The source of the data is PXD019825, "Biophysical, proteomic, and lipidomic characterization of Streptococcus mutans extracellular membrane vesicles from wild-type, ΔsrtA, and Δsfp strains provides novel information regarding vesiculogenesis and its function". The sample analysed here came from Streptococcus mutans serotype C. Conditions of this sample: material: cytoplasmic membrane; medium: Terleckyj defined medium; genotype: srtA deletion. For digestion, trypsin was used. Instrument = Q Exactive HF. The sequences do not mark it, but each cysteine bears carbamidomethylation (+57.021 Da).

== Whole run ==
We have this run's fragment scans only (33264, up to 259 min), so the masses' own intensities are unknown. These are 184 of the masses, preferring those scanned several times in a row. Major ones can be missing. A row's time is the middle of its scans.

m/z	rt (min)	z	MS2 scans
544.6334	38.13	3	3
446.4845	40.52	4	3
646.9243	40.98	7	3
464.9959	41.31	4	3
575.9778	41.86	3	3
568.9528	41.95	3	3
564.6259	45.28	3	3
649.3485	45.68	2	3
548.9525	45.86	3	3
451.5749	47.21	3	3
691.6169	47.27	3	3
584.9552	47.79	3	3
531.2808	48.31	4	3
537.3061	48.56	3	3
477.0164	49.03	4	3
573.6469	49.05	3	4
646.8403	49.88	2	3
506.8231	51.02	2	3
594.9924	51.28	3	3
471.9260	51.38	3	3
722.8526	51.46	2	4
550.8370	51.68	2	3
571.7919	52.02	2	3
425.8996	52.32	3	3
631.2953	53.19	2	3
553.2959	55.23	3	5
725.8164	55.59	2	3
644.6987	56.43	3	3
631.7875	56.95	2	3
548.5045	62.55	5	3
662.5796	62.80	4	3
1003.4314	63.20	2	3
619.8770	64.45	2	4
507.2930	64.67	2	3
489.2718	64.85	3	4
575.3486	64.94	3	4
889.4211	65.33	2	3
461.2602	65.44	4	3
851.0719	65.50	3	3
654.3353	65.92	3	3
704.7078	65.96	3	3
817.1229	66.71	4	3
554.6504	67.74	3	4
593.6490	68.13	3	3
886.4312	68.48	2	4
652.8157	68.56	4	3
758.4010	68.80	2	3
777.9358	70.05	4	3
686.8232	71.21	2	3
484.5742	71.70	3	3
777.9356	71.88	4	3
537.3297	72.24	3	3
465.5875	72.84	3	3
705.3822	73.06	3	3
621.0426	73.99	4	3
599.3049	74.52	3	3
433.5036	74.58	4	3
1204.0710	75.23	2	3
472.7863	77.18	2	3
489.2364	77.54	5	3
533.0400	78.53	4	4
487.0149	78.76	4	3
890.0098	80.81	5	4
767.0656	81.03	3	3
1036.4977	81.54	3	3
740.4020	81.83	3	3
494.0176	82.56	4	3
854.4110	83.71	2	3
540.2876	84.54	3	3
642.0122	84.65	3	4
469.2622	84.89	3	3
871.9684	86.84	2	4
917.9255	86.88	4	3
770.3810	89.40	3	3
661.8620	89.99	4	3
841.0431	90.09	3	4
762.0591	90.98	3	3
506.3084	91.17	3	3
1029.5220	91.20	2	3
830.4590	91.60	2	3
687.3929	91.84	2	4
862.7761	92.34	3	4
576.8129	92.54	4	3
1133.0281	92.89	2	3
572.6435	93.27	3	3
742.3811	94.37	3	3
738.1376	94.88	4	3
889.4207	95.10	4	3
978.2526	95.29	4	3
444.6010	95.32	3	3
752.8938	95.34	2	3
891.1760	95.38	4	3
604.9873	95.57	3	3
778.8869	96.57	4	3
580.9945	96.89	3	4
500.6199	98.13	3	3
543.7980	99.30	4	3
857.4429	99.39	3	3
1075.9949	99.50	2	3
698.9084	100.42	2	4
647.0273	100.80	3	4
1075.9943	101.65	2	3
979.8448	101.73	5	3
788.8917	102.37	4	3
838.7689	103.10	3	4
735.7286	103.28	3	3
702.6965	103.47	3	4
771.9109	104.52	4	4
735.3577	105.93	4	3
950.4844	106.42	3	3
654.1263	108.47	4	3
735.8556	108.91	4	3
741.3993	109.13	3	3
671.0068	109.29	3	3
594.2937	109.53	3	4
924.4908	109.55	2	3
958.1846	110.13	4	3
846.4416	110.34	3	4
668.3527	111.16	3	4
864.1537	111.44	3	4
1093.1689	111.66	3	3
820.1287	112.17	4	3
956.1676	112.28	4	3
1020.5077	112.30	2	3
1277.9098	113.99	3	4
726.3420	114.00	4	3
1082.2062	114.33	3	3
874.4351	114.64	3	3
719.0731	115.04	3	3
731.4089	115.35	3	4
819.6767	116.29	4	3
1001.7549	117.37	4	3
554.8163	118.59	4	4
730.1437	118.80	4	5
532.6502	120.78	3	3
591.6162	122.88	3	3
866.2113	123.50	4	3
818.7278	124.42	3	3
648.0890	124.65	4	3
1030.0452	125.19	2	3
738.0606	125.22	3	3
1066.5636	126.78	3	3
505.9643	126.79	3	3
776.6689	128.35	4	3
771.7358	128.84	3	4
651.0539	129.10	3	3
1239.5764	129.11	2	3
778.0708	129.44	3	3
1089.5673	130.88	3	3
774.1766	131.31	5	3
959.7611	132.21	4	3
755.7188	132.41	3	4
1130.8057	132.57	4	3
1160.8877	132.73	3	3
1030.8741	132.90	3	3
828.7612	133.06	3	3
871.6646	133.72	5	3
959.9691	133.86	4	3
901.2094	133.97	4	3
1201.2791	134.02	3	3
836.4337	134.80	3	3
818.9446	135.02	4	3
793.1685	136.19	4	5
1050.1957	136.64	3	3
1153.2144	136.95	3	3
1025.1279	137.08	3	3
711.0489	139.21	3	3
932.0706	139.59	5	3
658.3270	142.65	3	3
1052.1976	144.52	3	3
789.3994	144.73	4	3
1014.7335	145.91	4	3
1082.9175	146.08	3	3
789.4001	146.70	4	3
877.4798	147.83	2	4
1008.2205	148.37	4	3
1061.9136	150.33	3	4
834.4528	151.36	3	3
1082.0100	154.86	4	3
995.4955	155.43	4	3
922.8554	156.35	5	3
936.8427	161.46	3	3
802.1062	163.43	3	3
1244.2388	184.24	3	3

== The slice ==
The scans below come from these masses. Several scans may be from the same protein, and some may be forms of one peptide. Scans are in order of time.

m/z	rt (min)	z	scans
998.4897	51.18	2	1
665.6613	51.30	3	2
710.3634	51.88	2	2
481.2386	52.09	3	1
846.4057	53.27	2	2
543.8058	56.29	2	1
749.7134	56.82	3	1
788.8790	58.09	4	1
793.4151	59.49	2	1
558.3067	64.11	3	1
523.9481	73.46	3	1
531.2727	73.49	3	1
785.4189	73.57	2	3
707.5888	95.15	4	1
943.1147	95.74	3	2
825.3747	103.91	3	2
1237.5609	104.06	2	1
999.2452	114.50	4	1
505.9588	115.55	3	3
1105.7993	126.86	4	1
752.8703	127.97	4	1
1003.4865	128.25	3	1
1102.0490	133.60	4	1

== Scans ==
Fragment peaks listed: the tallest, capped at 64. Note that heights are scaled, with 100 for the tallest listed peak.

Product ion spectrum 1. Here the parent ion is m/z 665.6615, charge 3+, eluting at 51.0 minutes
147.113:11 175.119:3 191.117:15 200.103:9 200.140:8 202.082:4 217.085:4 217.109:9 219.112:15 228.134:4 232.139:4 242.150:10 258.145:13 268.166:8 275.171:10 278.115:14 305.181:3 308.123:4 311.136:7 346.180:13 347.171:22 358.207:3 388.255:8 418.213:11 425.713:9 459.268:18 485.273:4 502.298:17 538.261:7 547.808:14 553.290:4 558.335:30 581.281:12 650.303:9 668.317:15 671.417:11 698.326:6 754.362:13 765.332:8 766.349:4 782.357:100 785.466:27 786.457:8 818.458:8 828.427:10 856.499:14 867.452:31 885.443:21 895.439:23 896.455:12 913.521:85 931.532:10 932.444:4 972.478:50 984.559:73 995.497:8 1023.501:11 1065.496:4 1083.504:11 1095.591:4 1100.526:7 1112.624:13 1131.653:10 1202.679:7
Best hit: FRNYSNLQSGYYNLQK
Assignment confidence: high
Assigned peaks:
147.113 → y_1
258.145 → y_2-NH3
275.171 → y_2
308.123 → internal SGY
388.255 → y_3
418.213 → b_3
485.273 → y_4-NH3
502.298 → y_4
553.290 → a_4
581.281 → b_4
650.303 → b_5-H2O
668.317 → b_5
754.362 → a_6
765.332 → b_6-NH3
782.357 → b_6
828.427 → y_6
867.452 → a_7
885.443 → y_7
895.439 → b_7
972.478 → y_8
1023.501 → b_8
1083.504 → y_9-NH3
1100.526 → y_9
Probable second peptide in the scan: FAQAGANIVLNGR, charge 2, m/z 665.87; its peaks: y_1 175.119, b_2 219.112, y_2 232.139, b_3 347.171, y_4 459.268, y_5 558.335, y_6 671.417, y_7 785.466, y_8 856.499, y_9 913.521, y_10 984.559

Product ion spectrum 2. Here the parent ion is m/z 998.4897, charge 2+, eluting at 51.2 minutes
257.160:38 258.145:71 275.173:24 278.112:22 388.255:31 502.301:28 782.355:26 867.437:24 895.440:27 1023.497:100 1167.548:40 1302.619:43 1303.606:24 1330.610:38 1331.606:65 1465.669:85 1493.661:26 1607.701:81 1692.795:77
Best hit: FRNYSNLQSGYYNLQK with an M+1 precursor
Assignment confidence: high
Assigned peaks:
257.160 → y_2-H2O
258.145 → y_2-NH3
275.173 → y_2
278.112 → internal NY
388.255 → y_3
502.301 → y_4
782.355 → b_6
895.440 → b_7
1023.497 → b_8
1167.548 → b_10
1302.619 → a_11
1330.610 → b_11
1331.606 → b_11 isotope
1493.661 → b_12
1607.701 → b_13

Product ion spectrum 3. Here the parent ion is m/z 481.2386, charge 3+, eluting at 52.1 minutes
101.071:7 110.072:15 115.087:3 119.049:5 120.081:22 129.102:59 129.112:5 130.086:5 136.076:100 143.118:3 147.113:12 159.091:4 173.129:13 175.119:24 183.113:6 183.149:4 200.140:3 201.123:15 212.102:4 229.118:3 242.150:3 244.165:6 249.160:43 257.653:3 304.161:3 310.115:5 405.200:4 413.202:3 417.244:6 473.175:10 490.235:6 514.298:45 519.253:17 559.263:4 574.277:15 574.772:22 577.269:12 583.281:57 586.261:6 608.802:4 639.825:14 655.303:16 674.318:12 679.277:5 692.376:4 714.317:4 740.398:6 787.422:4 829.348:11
Best hit: YIQVEIPSGSGNR with a sodium ion in place of a proton (+21.982 Da); the site is not settled
Assignment confidence: fairly high
Assigned peaks:
101.071 → imm Q
129.112 → imm R
136.076 → imm Y
175.119 → y_1
242.150 → internal IQ
249.160 → a_2
490.235 → y_5
519.253 → y_10²⁺
559.263 → y_6-H2O
574.277 → y_11-H2O²⁺
574.772 → y_11-NH3²⁺
577.269 → y_6
583.281 → y_11²⁺
639.825 → y_12²⁺
655.303 → b_5
674.318 → y_7

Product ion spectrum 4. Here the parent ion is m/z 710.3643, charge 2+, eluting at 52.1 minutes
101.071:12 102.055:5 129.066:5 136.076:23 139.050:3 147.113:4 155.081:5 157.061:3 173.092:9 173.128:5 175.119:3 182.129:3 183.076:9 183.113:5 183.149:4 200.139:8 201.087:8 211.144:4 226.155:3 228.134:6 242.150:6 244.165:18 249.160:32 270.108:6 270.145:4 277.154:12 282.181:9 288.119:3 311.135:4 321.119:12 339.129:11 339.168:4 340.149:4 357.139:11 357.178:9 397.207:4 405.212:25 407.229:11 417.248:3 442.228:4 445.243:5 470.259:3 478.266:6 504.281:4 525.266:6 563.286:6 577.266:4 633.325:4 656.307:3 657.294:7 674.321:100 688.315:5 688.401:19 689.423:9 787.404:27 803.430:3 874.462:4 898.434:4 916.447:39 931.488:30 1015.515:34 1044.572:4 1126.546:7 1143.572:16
Against scan 3, this peptide measures about 21.98 Da lighter. Shared peaks include scan 3's y_1, y_6 and y_7. Moved by the same mass: that scan's b_5 to 633.325.
Best hit: YIQVEIPSGSGNR
Assignment confidence: high
Assigned peaks:
101.071 → imm Q
102.055 → imm E
136.076 → imm Y
175.119 → y_1
183.149 → internal IP-CO
200.139 → internal QV-CO
211.144 → internal IP
228.134 → internal QV
242.150 → internal IQ
249.160 → a_2
277.154 → b_2
339.168 → internal QVE-H2O
357.178 → internal QVE
405.212 → b_3
470.259 → internal IQVE
504.281 → b_4
563.286 → y_11-H2O²⁺
577.266 → y_6
633.325 → b_5
656.307 → y_7-H2O
657.294 → y_7-NH3
674.321 → y_7
787.404 → y_8
898.434 → y_9-H2O
916.447 → y_9
1015.515 → y_10
1126.546 → y_11-NH3
1143.572 → y_11

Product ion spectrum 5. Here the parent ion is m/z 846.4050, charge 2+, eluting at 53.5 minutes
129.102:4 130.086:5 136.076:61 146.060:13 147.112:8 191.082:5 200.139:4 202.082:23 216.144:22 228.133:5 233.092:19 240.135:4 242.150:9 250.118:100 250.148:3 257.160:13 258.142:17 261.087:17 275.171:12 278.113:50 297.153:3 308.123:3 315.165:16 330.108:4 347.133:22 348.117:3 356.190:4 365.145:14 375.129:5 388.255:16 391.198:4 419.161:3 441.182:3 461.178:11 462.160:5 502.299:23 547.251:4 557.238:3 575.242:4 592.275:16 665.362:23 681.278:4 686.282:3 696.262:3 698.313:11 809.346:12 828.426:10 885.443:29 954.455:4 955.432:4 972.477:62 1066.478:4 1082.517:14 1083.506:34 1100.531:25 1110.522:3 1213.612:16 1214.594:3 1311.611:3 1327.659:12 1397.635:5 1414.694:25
Against scan 1, this peptide measures about 303.17 Da lighter. Shared peaks include scan 1's y_1, y_2, y_3, y_4, y_6, y_7, y_8 and y_9. Shifted by that mass: scan 1's b_4 to 278.113 (b_2 here), b_5 to 365.145 (b_3 here), b_7 to 592.275 (b_5 here).
Best hit: NYSNLQSGYYNLQK
Assignment confidence: high
Assigned peaks:
129.102 → y_1-H2O
130.086 → y_1-NH3
136.076 → imm Y
147.112 → y_1
200.139 → internal NL-CO
202.082 → internal SN
228.133 → internal NL
242.150 → internal LQ
250.118 → a_2
257.160 → y_2-H2O
258.142 → y_2-NH3
261.087 → b_2-NH3
275.171 → y_2
278.113 → b_2
297.153 → internal SNL-H2O
308.123 → internal SGY
315.165 → internal SNL
347.133 → b_3-H2O
348.117 → b_3-NH3
356.190 → internal NLQ
365.145 → b_3
388.255 → y_3
391.198 → internal YNL
461.178 → b_4-H2O
462.160 → b_4-NH3
502.299 → y_4
575.242 → b_5-NH3
592.275 → b_5
665.362 → y_5
828.426 → y_6
885.443 → y_7
954.455 → y_8-H2O
972.477 → y_8
1082.517 → y_9-H2O
1083.506 → y_9-NH3
1100.531 → y_9
1213.612 → y_10
1327.659 → y_11
1414.694 → y_12

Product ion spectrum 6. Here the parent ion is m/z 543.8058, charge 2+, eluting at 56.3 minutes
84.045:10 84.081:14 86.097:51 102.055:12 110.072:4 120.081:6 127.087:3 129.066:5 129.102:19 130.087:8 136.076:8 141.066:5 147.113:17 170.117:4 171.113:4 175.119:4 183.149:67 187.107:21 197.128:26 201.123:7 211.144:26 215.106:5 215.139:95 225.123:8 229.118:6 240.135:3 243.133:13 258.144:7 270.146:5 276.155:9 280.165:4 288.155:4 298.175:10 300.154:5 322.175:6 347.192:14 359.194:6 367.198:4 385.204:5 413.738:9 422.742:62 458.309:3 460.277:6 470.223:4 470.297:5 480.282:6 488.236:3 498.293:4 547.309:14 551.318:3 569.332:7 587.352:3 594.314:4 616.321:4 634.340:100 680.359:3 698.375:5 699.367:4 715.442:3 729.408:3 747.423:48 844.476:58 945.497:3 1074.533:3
Best hit: ELPLSSLAEK
Assignment confidence: high
Assigned peaks:
84.045 → imm E-H2O
84.081 → imm K-NH3
86.097 → imm L/I
102.055 → a_1
129.102 → y_1-H2O
130.087 → y_1-NH3
147.113 → y_1
183.149 → internal LP-CO
201.123 → internal LS
211.144 → internal LP
215.139 → a_2
225.123 → b_2-H2O
243.133 → b_2
258.144 → y_2-H2O
270.146 → internal LSS-H2O
276.155 → y_2
280.165 → internal PLS-H2O
288.155 → internal LSS
298.175 → internal PLS
322.175 → b_3-H2O
347.192 → y_3
359.194 → internal SSLA
413.738 → y_8-H2O²⁺
422.742 → y_8²⁺
460.277 → y_4
498.293 → internal PLSSL
547.309 → y_5
569.332 → internal PLSSLA
634.340 → y_6
729.408 → y_7-H2O
747.423 → y_7
844.476 → y_8

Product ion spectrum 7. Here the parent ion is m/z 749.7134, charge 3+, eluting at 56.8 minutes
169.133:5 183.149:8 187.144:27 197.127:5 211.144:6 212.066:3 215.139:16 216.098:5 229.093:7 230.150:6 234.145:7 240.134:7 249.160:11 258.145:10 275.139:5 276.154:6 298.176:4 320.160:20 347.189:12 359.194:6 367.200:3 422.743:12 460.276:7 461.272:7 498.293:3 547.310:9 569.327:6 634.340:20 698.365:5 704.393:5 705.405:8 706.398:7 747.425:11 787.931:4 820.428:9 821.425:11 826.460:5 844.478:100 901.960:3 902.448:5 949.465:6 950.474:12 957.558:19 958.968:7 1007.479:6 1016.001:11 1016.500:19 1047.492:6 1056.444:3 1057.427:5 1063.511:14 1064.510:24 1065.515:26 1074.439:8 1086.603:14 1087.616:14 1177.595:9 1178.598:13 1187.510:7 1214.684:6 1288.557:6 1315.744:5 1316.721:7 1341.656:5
Best hit: LTNNNDEETKELPLSSLAEK with an M+2 precursor
Assignment confidence: high
Assigned peaks:
183.149 → internal LP-CO
187.144 → a_2
197.127 → b_2-H2O
211.144 → internal LP
215.139 → b_2
216.098 → internal TN
229.093 → internal NN
230.150 → internal TK
258.145 → y_2-H2O
276.154 → y_2
298.176 → internal PLS
347.189 → y_3
359.194 → internal ETK
422.743 → y_8²⁺
460.276 → y_4
498.293 → internal PLSSL
547.310 → y_5
569.327 → internal PLSSLA
634.340 → y_6
747.425 → y_7
826.460 → y_8-H2O
844.478 → y_8
901.960 → y_16²⁺
950.474 → y_17-NH3²⁺
957.558 → y_9
958.968 → y_17²⁺
1007.479 → y_18-NH3²⁺
1016.001 → y_18²⁺
1016.500 → y_18²⁺ isotope
1086.603 → y_10
1214.684 → y_11
1288.557 → b_11
1315.744 → y_12

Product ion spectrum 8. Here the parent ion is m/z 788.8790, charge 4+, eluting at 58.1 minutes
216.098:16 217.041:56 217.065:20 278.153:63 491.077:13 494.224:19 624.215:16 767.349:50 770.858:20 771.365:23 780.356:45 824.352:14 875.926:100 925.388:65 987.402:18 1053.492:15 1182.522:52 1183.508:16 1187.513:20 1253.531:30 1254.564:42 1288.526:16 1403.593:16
Best hit: LTNNNDEETKELPLSSLAEKTNSESEMK with an M+1 precursor
Assignment confidence: medium
Other candidates: LTNNN[Deamidated]DEETKELPLSSLAEKTNSESEMK (very low)
Assigned peaks (first sequence):
216.098 → internal TN
278.153 → y_2
494.224 → y_4
770.858 → y_14²⁺
771.365 → y_14²⁺ isotope
824.352 → y_7
875.926 → y_16²⁺
925.388 → y_8
1053.492 → y_9
1182.522 → y_10

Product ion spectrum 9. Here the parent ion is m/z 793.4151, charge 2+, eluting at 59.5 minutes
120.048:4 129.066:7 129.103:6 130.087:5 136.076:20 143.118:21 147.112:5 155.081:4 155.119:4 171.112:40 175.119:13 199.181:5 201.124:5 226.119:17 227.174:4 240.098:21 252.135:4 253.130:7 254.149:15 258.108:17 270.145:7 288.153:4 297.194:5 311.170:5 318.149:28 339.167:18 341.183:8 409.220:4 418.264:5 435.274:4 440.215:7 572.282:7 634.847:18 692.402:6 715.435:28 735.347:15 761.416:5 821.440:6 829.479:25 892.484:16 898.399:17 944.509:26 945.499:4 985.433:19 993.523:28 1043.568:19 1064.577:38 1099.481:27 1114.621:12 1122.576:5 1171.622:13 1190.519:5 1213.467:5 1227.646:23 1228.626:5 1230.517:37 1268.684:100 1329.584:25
Best hit: GLM[Oxidation]PGAVDNPSLSAIK
Assignment confidence: high
Assigned peaks:
129.066 → internal GA
129.103 → y_1-H2O
130.087 → y_1-NH3
143.118 → a_2
147.112 → y_1
155.081 → internal PG
171.112 → b_2
201.124 → internal SL
226.119 → internal PGA
254.149 → b_3-CH4SO
270.145 → internal SLS-H2O
288.153 → internal SLS
318.149 → b_3
418.264 → y_4
440.215 → internal PGAVD
634.847 → y_13²⁺
715.435 → y_7
761.416 → prec-CH4SO²⁺
829.479 → y_8
944.509 → y_9
1043.568 → y_10
1114.621 → y_11
1171.622 → y_12
1268.684 → y_13
Probable second peptide in the scan: EQVMNSYYYAYR, charge 2, m/z 793.85; its peaks: y_1 175.119, b_2 258.108, y_3 409.220, y_4 572.282, y_5 735.347, y_8 1099.481, y_9 1230.517, y_10 1329.584

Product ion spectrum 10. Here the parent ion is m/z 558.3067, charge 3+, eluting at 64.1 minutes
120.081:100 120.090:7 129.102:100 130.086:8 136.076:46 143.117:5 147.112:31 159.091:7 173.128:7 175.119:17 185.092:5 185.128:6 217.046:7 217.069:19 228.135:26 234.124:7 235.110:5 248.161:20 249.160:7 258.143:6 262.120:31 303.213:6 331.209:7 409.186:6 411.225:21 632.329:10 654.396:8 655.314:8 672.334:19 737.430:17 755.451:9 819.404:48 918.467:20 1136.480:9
Best hit: AGVIKNATVFNFYTK
Assignment confidence: high
Assigned peaks:
120.081 → imm F
129.102 → y_1-H2O
130.086 → y_1-NH3
136.076 → imm Y
147.112 → y_1
228.135 → b_3
234.124 → internal FN-CO
248.161 → y_2
262.120 → internal FN
409.186 → internal FNF
411.225 → y_3
654.396 → b_7
655.314 → y_5-NH3
672.334 → y_5
737.430 → b_8-H2O
755.451 → b_8
819.404 → y_6
918.467 → y_7

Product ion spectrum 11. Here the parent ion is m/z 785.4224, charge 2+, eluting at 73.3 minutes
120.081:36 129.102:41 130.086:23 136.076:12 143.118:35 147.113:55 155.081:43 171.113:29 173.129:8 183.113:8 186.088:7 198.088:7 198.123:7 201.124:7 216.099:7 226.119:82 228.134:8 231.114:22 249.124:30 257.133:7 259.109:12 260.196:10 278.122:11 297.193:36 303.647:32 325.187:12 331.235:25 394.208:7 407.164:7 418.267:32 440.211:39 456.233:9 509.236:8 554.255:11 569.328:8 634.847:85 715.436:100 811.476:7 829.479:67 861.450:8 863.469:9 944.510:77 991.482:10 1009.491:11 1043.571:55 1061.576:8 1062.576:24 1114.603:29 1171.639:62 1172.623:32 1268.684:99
Against scan 9, this peptide measures about 15.99 Da lighter. Recurring here: scan 9's y_7, y_8, y_9, y_10, y_11, y_12, y_13 and y_13²⁺.
Best hit: GLMPGAVDNPSLSAIK
Assignment confidence: high
Assigned peaks:
129.102 → y_1-H2O
130.086 → y_1-NH3
143.118 → a_2
147.113 → y_1
155.081 → internal PG
171.113 → b_2
173.129 → internal SL-CO
183.113 → internal SL-H2O
201.124 → internal SL
226.119 → internal PGA
228.134 → internal GAV
260.196 → y_2
325.187 → internal PGAV
331.235 → y_3
418.267 → y_4
456.233 → b_5
554.255 → internal PGAVDN
569.328 → internal PSLSAI
634.847 → y_13²⁺
715.436 → y_7
811.476 → y_8-H2O
829.479 → y_8
944.510 → y_9
1043.571 → y_10
1114.603 → y_11
1171.639 → y_12
1268.684 → y_13

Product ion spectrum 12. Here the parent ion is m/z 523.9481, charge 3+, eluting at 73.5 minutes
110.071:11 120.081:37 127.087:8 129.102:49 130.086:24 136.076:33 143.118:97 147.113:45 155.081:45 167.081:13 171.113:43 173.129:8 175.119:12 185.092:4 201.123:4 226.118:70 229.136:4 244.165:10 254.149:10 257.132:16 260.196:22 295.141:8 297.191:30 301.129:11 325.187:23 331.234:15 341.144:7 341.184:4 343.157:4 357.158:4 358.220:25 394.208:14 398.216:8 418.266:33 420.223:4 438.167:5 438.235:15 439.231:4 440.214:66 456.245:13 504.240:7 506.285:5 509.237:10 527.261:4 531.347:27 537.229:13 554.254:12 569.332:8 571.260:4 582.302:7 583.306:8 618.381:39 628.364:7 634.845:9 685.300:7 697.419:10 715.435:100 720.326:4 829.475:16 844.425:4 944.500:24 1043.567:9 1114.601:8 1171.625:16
The same neutral mass as scan 11, in a different charge state and at about the same time. Shared peaks include scan 11's y_4, y_7, y_8, y_9, y_10, y_11, y_12 and y_13²⁺.
Best hit: GLMPGAVDNPSLSAIK
Assignment confidence: high
Assigned peaks:
127.087 → internal PG-CO
129.102 → y_1-H2O
130.086 → y_1-NH3
143.118 → a_2
147.113 → y_1
155.081 → internal PG
167.081 → internal PS-H2O
171.113 → b_2
185.092 → internal PS
201.123 → y_4-NH3²⁺
226.118 → internal PGA
260.196 → y_2
325.187 → internal PGAV
331.234 → y_3
343.157 → internal GAVD
357.158 → internal MPGA
358.220 → y_7²⁺
418.266 → y_4
440.214 → internal PGAVD
456.245 → internal PSLSA
527.261 → b_6
531.347 → y_5
554.254 → internal PGAVDN
618.381 → y_6
634.845 → y_13²⁺
697.419 → y_7-H2O
715.435 → y_7
829.475 → y_8
944.500 → y_9
1043.567 → y_10
1114.601 → y_11
1171.625 → y_12

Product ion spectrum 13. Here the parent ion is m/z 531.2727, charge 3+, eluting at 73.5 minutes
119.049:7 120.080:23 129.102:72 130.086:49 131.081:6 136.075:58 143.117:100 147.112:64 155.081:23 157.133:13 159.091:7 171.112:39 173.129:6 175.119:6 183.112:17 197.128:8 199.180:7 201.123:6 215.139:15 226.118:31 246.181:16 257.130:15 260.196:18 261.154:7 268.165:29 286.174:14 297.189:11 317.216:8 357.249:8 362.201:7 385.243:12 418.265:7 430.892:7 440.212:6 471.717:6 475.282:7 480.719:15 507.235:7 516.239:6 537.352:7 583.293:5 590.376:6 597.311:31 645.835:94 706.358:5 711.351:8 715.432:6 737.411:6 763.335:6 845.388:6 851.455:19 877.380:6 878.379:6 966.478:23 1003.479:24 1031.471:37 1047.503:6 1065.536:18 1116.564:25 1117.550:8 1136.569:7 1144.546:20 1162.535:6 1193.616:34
Relative to scan 11, this peptide measures about 21.97 Da heavier. The peaks in common include that scan's b_2, y_1, y_2, y_4 and y_7. Shifted by that mass, divided by the ion's charge: that scan's y_9 to 966.478, y_10 to 1065.536, y_12 to 1193.616, y_13²⁺ to 645.835.
Best hit: GLMPGAVDNPSLSAIK, carrying a sodium ion in place of a proton (+21.982 Da) at an undetermined site
Assignment confidence: fairly high
Assigned peaks:
129.102 → y_1-H2O
130.086 → y_1-NH3
143.117 → a_2
147.112 → y_1
155.081 → internal PG
171.112 → b_2
201.123 → y_4-NH3²⁺
226.118 → internal PGA
260.196 → y_2
385.243 → internal LSAI
418.265 → y_4
430.892 → y_13³⁺
597.311 → y_12²⁺
645.835 → y_13²⁺
711.351 → y_14²⁺
715.432 → y_7
763.335 → b_8
877.380 → b_9
878.379 → b_9 isotope
966.478 → y_9
1065.536 → y_10
1193.616 → y_12

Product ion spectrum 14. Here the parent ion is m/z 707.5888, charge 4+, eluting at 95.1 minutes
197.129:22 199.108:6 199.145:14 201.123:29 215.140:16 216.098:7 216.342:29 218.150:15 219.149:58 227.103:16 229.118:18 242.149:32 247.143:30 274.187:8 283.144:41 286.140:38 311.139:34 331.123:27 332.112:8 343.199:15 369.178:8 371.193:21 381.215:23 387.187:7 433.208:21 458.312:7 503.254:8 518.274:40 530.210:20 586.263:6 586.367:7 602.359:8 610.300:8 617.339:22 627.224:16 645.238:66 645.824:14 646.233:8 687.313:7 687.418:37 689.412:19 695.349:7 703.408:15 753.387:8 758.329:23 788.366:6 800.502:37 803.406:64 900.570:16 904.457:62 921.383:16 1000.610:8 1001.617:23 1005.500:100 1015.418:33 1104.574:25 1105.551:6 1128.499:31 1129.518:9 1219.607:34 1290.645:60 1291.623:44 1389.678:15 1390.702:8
Best hit: AAVEPESTDDLYFVADVTTGEVHYAK
Assignment confidence: high
Assigned peaks:
199.108 → internal EP-CO
201.123 → y_2-NH3
218.150 → y_2
219.149 → internal FV-CO
227.103 → internal EP
229.118 → internal VE
242.149 → b_3
247.143 → internal FV
283.144 → internal YF-CO
286.140 → internal VAD
311.139 → internal YF
332.112 → internal TDD
343.199 → a_4
371.193 → b_4
381.215 → y_3
387.187 → internal ADVT
433.208 → internal FVAD
503.254 → y_9²⁺
518.274 → y_4
530.210 → internal PESTD
610.300 → y_11²⁺
617.339 → y_5
645.238 → internal PESTDD
645.824 → y_12²⁺
695.349 → y_13²⁺
803.406 → y_7
904.457 → y_8
1005.500 → y_9
1015.418 → b_10
1104.574 → y_10
1128.499 → b_11
1219.607 → y_11
1290.645 → y_12
1389.678 → y_13

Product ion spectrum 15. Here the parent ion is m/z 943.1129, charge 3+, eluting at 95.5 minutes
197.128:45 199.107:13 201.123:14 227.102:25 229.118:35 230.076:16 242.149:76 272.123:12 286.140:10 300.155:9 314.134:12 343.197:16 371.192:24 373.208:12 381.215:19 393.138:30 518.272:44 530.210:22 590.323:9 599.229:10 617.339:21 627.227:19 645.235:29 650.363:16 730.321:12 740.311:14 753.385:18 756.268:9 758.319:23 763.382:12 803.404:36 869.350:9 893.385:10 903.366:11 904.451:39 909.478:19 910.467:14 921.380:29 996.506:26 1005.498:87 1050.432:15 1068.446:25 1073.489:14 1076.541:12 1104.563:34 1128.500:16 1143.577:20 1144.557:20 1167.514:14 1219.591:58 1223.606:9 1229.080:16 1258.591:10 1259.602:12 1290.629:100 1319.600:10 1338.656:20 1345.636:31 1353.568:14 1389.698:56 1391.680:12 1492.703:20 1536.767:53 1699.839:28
Same neutral mass as scan 14, in a different charge state and at about the same time. Shared peaks include scan 14's y_5, y_7, y_8, y_9, y_10, y_11, y_12 and y_13.
Best hit: AAVEPESTDDLYFVADVTTGEVHYAK
Assignment confidence: high
Assigned peaks:
199.107 → internal EP-CO
201.123 → y_2-NH3
227.102 → internal EP
229.118 → internal VE
242.149 → b_3
286.140 → internal VAD
300.155 → internal AVE
314.134 → internal PES
343.197 → a_4
371.192 → b_4
381.215 → y_3
518.272 → y_4
530.210 → internal PESTD
617.339 → y_5
645.235 → internal PESTDD
803.404 → y_7
904.451 → y_8
1005.498 → y_9
1104.563 → y_10
1128.500 → b_11
1219.591 → y_11
1229.080 → y_22²⁺
1290.629 → y_12
1389.698 → y_13
1536.767 → y_14
1699.839 → y_15

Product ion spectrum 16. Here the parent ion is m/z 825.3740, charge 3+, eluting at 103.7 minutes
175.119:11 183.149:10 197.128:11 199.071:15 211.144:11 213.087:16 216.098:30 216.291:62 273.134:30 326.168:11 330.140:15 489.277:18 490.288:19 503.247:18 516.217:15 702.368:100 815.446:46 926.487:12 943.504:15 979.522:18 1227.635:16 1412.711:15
Best hit: TNNWVDDGEAENWQLPDLTEK
Assignment confidence: fairly high
Assigned peaks:
183.149 → internal LP-CO
199.071 → b_2-NH3
211.144 → internal LP
213.087 → internal PD
216.098 → b_2
326.168 → internal LPD
330.140 → b_3
490.288 → y_4
516.217 → b_4
702.368 → y_6
815.446 → y_7
926.487 → y_8-NH3
943.504 → y_8

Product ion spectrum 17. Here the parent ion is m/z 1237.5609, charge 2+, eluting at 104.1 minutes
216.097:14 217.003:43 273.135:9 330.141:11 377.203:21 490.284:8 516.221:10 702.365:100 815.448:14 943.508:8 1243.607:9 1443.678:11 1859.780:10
Same neutral mass as scan 16, at another charge and at about the same time. The peaks in common include scan 16's b_2, b_3, b_4, y_4, y_6, y_7 and y_8.
Best hit: TNNWVDDGEAENWQLPDLTEK
Assignment confidence: fairly high
Assigned peaks:
216.097 → b_2
330.141 → b_3
377.203 → y_3
490.284 → y_4
516.221 → b_4
702.365 → y_6
815.448 → y_7
943.508 → y_8
1243.607 → y_10

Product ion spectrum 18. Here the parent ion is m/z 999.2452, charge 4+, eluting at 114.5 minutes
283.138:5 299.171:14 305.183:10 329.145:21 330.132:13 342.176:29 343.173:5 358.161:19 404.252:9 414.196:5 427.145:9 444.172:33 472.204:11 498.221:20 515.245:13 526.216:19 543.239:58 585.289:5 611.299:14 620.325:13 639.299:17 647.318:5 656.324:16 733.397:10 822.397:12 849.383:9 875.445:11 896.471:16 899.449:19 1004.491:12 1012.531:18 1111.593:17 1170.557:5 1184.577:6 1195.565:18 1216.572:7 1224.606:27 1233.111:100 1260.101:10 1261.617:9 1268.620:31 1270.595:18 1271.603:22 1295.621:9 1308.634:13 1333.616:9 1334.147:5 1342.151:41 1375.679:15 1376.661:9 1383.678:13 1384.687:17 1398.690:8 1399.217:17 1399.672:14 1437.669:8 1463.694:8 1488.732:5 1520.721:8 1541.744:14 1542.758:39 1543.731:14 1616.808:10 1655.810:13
Best hit: DVDNVLANLDEIFAPGQLNHSDQINEKENSQQITGK
Assignment confidence: fairly high
Assigned peaks:
283.138 → internal PGQ
299.171 → internal LAN
305.183 → y_3
329.145 → internal VDN
330.132 → b_3
358.161 → internal LDE
414.196 → internal ANLD
427.145 → b_4-NH3
444.172 → b_4
472.204 → internal NLDE
515.245 → a_5
526.216 → b_5-NH3
543.239 → b_5
639.299 → b_6-NH3
656.324 → b_6
822.397 → y_22³⁺
875.445 → y_8
1004.491 → y_9
1184.577 → y_21²⁺
1224.606 → y_22-NH3²⁺
1233.111 → y_22²⁺
1260.101 → y_23-NH3²⁺
1261.617 → y_11
1268.620 → y_23²⁺
1342.151 → y_24²⁺
1375.679 → y_12
1398.690 → y_25²⁺
1520.721 → y_27²⁺
1616.808 → y_14
Probable second peptide in the scan: KDIENEVAIVISGANISGIGKDDGVDSNGNLYITDGSLK, charge 4, m/z 998.51; its peaks: y_4 404.252, y_6 620.325, y_8 896.471, b_8 899.449, b_9 1012.531, b_10 1111.593

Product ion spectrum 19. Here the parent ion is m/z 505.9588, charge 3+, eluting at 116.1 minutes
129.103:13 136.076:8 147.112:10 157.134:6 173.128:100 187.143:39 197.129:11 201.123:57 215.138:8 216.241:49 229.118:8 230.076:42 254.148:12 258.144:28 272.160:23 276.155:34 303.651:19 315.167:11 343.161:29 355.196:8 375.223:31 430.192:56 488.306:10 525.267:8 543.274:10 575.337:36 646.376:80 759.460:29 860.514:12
Best hit: TVNDILTLASLVEK
Assignment confidence: high
Assigned peaks:
129.103 → y_1-H2O
147.112 → y_1
173.128 → a_2
187.143 → internal LT-CO
197.129 → internal LT-H2O
201.123 → b_2
215.138 → internal LT
229.118 → internal DI
230.076 → internal ND
254.148 → internal LAS-H2O
258.144 → y_2-H2O
272.160 → internal LAS
276.155 → y_2
315.167 → b_3
343.161 → internal NDI
375.223 → y_3
430.192 → b_4
488.306 → y_4
525.267 → b_5-H2O
543.274 → b_5
575.337 → y_5
646.376 → y_6
759.460 → y_7
860.514 → y_8

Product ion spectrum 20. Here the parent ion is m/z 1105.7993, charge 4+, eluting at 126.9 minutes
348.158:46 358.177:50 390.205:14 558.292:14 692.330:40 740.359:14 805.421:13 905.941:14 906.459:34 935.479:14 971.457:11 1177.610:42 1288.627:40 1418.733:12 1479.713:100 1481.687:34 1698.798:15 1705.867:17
Best hit: TVM[Oxidation]PIPEGNITDKDVDNVLANLDEIFAPGQLNHSDQINEK
Assignment confidence: low
Assigned peaks:
348.158 → b_3
358.177 → internal M[Oxidation]PI
558.292 → b_5
740.359 → y_13²⁺
905.941 → y_16²⁺
1479.713 → y_13

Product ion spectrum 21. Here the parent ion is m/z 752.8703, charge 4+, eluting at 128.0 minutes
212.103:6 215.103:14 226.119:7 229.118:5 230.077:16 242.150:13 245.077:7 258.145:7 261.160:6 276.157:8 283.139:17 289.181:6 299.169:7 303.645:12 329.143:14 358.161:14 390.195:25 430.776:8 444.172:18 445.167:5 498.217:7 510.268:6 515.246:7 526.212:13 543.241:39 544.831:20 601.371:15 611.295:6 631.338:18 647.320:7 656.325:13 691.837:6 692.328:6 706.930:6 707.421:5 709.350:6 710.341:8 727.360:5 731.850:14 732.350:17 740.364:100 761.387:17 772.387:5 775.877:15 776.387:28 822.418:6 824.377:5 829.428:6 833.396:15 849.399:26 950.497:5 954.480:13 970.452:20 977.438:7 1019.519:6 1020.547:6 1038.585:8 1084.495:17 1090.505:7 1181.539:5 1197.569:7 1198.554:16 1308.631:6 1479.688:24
Compared with scan 18, the neutral mass is about 985.50 Da lighter. Shared peaks include scan 18's b_4, b_5 and b_6. Shifted by that mass, divided by the ion's charge: that scan's y_21²⁺ to 691.837 (y_12²⁺ here), y_22²⁺ to 740.364 (y_13²⁺ here), y_23²⁺ to 775.877 (y_14²⁺ here), y_24²⁺ to 849.399 (y_15²⁺ here).
Best hit: DVDNVLANLDEIFAPGQLNHSDQINEK
Assignment confidence: high
Assigned peaks:
215.103 → b_2
226.119 → internal APG
229.118 → internal LD
230.077 → internal DN
242.150 → internal QL
245.077 → internal DE
258.145 → y_2-H2O
261.160 → internal IF
276.157 → y_2
283.139 → internal PGQ
299.169 → internal LAN
329.143 → internal VDN
358.161 → internal LDE
390.195 → y_3
444.172 → b_4
510.268 → internal PGQLN
515.246 → a_5
526.212 → b_5-NH3
543.241 → b_5
631.338 → y_5
647.320 → y_17³⁺
656.325 → b_6
691.837 → y_12²⁺
709.350 → b_7-H2O
710.341 → b_7-NH3
727.360 → b_7
731.850 → y_13-NH3²⁺
732.350 → y_13-NH3²⁺ isotope
740.364 → y_13²⁺
775.877 → y_14²⁺
824.377 → b_8-NH3
833.396 → y_7
849.399 → y_15²⁺
954.480 → b_9
970.452 → y_8
1084.495 → y_9
1181.539 → b_11-NH3
1197.569 → y_10
1198.554 → b_11
1308.631 → y_11-NH3

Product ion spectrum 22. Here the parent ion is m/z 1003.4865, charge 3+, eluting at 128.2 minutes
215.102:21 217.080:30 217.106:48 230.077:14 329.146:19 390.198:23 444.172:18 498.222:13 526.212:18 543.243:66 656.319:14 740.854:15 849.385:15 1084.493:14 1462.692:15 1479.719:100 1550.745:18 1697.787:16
Same neutral mass as scan 21, in a different charge state and at about the same time. The peaks in common include scan 21's b_2, b_4, b_5, b_6, y_3 and y_9.
Best hit: DVDNVLANLDEIFAPGQLNHSDQINEK
Assignment confidence: fairly high
Assigned peaks:
215.102 → b_2
230.077 → internal DN
329.146 → internal VDN
390.198 → y_3
444.172 → b_4
526.212 → b_5-NH3
543.243 → b_5
656.319 → b_6
1084.493 → y_9
1462.692 → y_13-NH3
1479.719 → y_13
1550.745 → y_14

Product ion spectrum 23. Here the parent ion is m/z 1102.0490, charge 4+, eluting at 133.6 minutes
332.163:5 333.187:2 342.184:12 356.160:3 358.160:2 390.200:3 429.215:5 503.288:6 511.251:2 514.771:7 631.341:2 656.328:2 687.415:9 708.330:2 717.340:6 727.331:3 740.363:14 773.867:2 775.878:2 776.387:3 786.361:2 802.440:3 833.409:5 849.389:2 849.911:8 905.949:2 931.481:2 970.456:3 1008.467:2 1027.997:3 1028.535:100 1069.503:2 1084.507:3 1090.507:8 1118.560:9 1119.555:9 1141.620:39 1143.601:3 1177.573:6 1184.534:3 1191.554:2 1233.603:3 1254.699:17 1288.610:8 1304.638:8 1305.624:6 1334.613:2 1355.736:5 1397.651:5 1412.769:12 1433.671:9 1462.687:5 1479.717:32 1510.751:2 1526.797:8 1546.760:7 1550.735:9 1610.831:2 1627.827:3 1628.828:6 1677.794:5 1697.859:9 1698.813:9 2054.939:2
Best hit: TVMPIPEGNITDKDVDNVLAN[Deamidated]LDEIFAPGQLNHSDQINEK
Assignment confidence: low
Other candidates: TVMPIPEGNITDKDVDNVLANLDEIFAPGQLNHSDQINEK with an M+1 precursor (very low); TVMPIPEGNITDKDVDN[Deamidated]VLANLDEIFAPGQLNHSDQINEK (very low)
Assigned peaks (first sequence):
332.163 → b_3
342.184 → internal MPI
358.160 → internal LDE
390.200 → y_3
429.215 → b_4
503.288 → y_4
511.251 → internal PEGNI
631.341 → y_5
740.363 → y_13²⁺
775.878 → y_14²⁺
776.387 → y_14²⁺ isotope
833.409 → y_7
905.949 → y_16²⁺
970.456 → y_8
1027.997 → y_18²⁺
1084.507 → y_9
1118.560 → y_30³⁺
1119.555 → b_21²⁺
1177.573 → y_21²⁺
1233.603 → b_23²⁺
1288.610 → y_35³⁺
1462.687 → y_13-NH3
1479.717 → y_13
1550.735 → y_14
1610.831 → b_15
2054.939 → y_18

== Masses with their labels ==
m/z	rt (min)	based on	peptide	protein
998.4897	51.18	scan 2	FRNYSNLQSGYYNLQK with an M+1 precursor	mltG
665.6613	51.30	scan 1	FRNYSNLQSGYYNLQK	mltG
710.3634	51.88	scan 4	YIQVEIPSGSGNR	mltG
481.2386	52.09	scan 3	YIQVEIPSGSGNR with a sodium ion in place of a proton (+21.982 Da); the site is not settled	mltG
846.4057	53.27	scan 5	NYSNLQSGYYNLQK	mltG
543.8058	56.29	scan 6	ELPLSSLAEK	mltG
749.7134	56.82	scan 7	LTNNNDEETKELPLSSLAEK with an M+2 precursor	mltG
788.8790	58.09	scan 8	LTNNNDEETKELPLSSLAEKTNSESEMK with an M+1 precursor (uncertain)	mltG, if the peptide is right
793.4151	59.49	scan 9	GLM[Oxidation]PGAVDNPSLSAIK	mltG
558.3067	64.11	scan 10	AGVIKNATVFNFYTK	mltG
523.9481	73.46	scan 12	GLMPGAVDNPSLSAIK	mltG
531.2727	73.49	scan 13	GLMPGAVDNPSLSAIK + a sodium ion in place of a proton (+21.982 Da) (site open)	mltG
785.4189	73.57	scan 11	GLMPGAVDNPSLSAIK	mltG
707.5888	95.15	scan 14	AAVEPESTDDLYFVADVTTGEVHYAK	mltG
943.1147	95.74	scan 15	AAVEPESTDDLYFVADVTTGEVHYAK	mltG
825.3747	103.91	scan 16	TNNWVDDGEAENWQLPDLTEK	mltG
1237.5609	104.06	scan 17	TNNWVDDGEAENWQLPDLTEK	mltG
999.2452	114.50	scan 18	DVDNVLANLDEIFAPGQLNHSDQINEKENSQQITGK	mltG
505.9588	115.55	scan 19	TVNDILTLASLVEK	mltG
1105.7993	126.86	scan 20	TVM[Oxidation]PIPEGNITDKDVDNVLANLDEIFAPGQLNHSDQINEK (uncertain)	mltG, if the peptide is right
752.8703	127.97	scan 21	DVDNVLANLDEIFAPGQLNHSDQINEK	mltG
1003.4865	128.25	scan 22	DVDNVLANLDEIFAPGQLNHSDQINEK	mltG
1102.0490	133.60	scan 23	TVMPIPEGNITDKDVDNVLAN[Deamidated]LDEIFAPGQLNHSDQINEK (uncertain)	mltG

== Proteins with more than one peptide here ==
- Scans 1, 2, 3, 4, 5, 6, 7, 9, 10, 11, 12, 13, 14, 15, 16, 17, 18, 19, 21, 22 and 23: 13 peptides of Endolytic murein transglycosylase (mltG, Q8DSP6). These scans cover residues 43-91, 137-177, 280-292, 301-331, 472-485 and 550-591 of its 614 residues. Scans 8 and 20 may belong here too.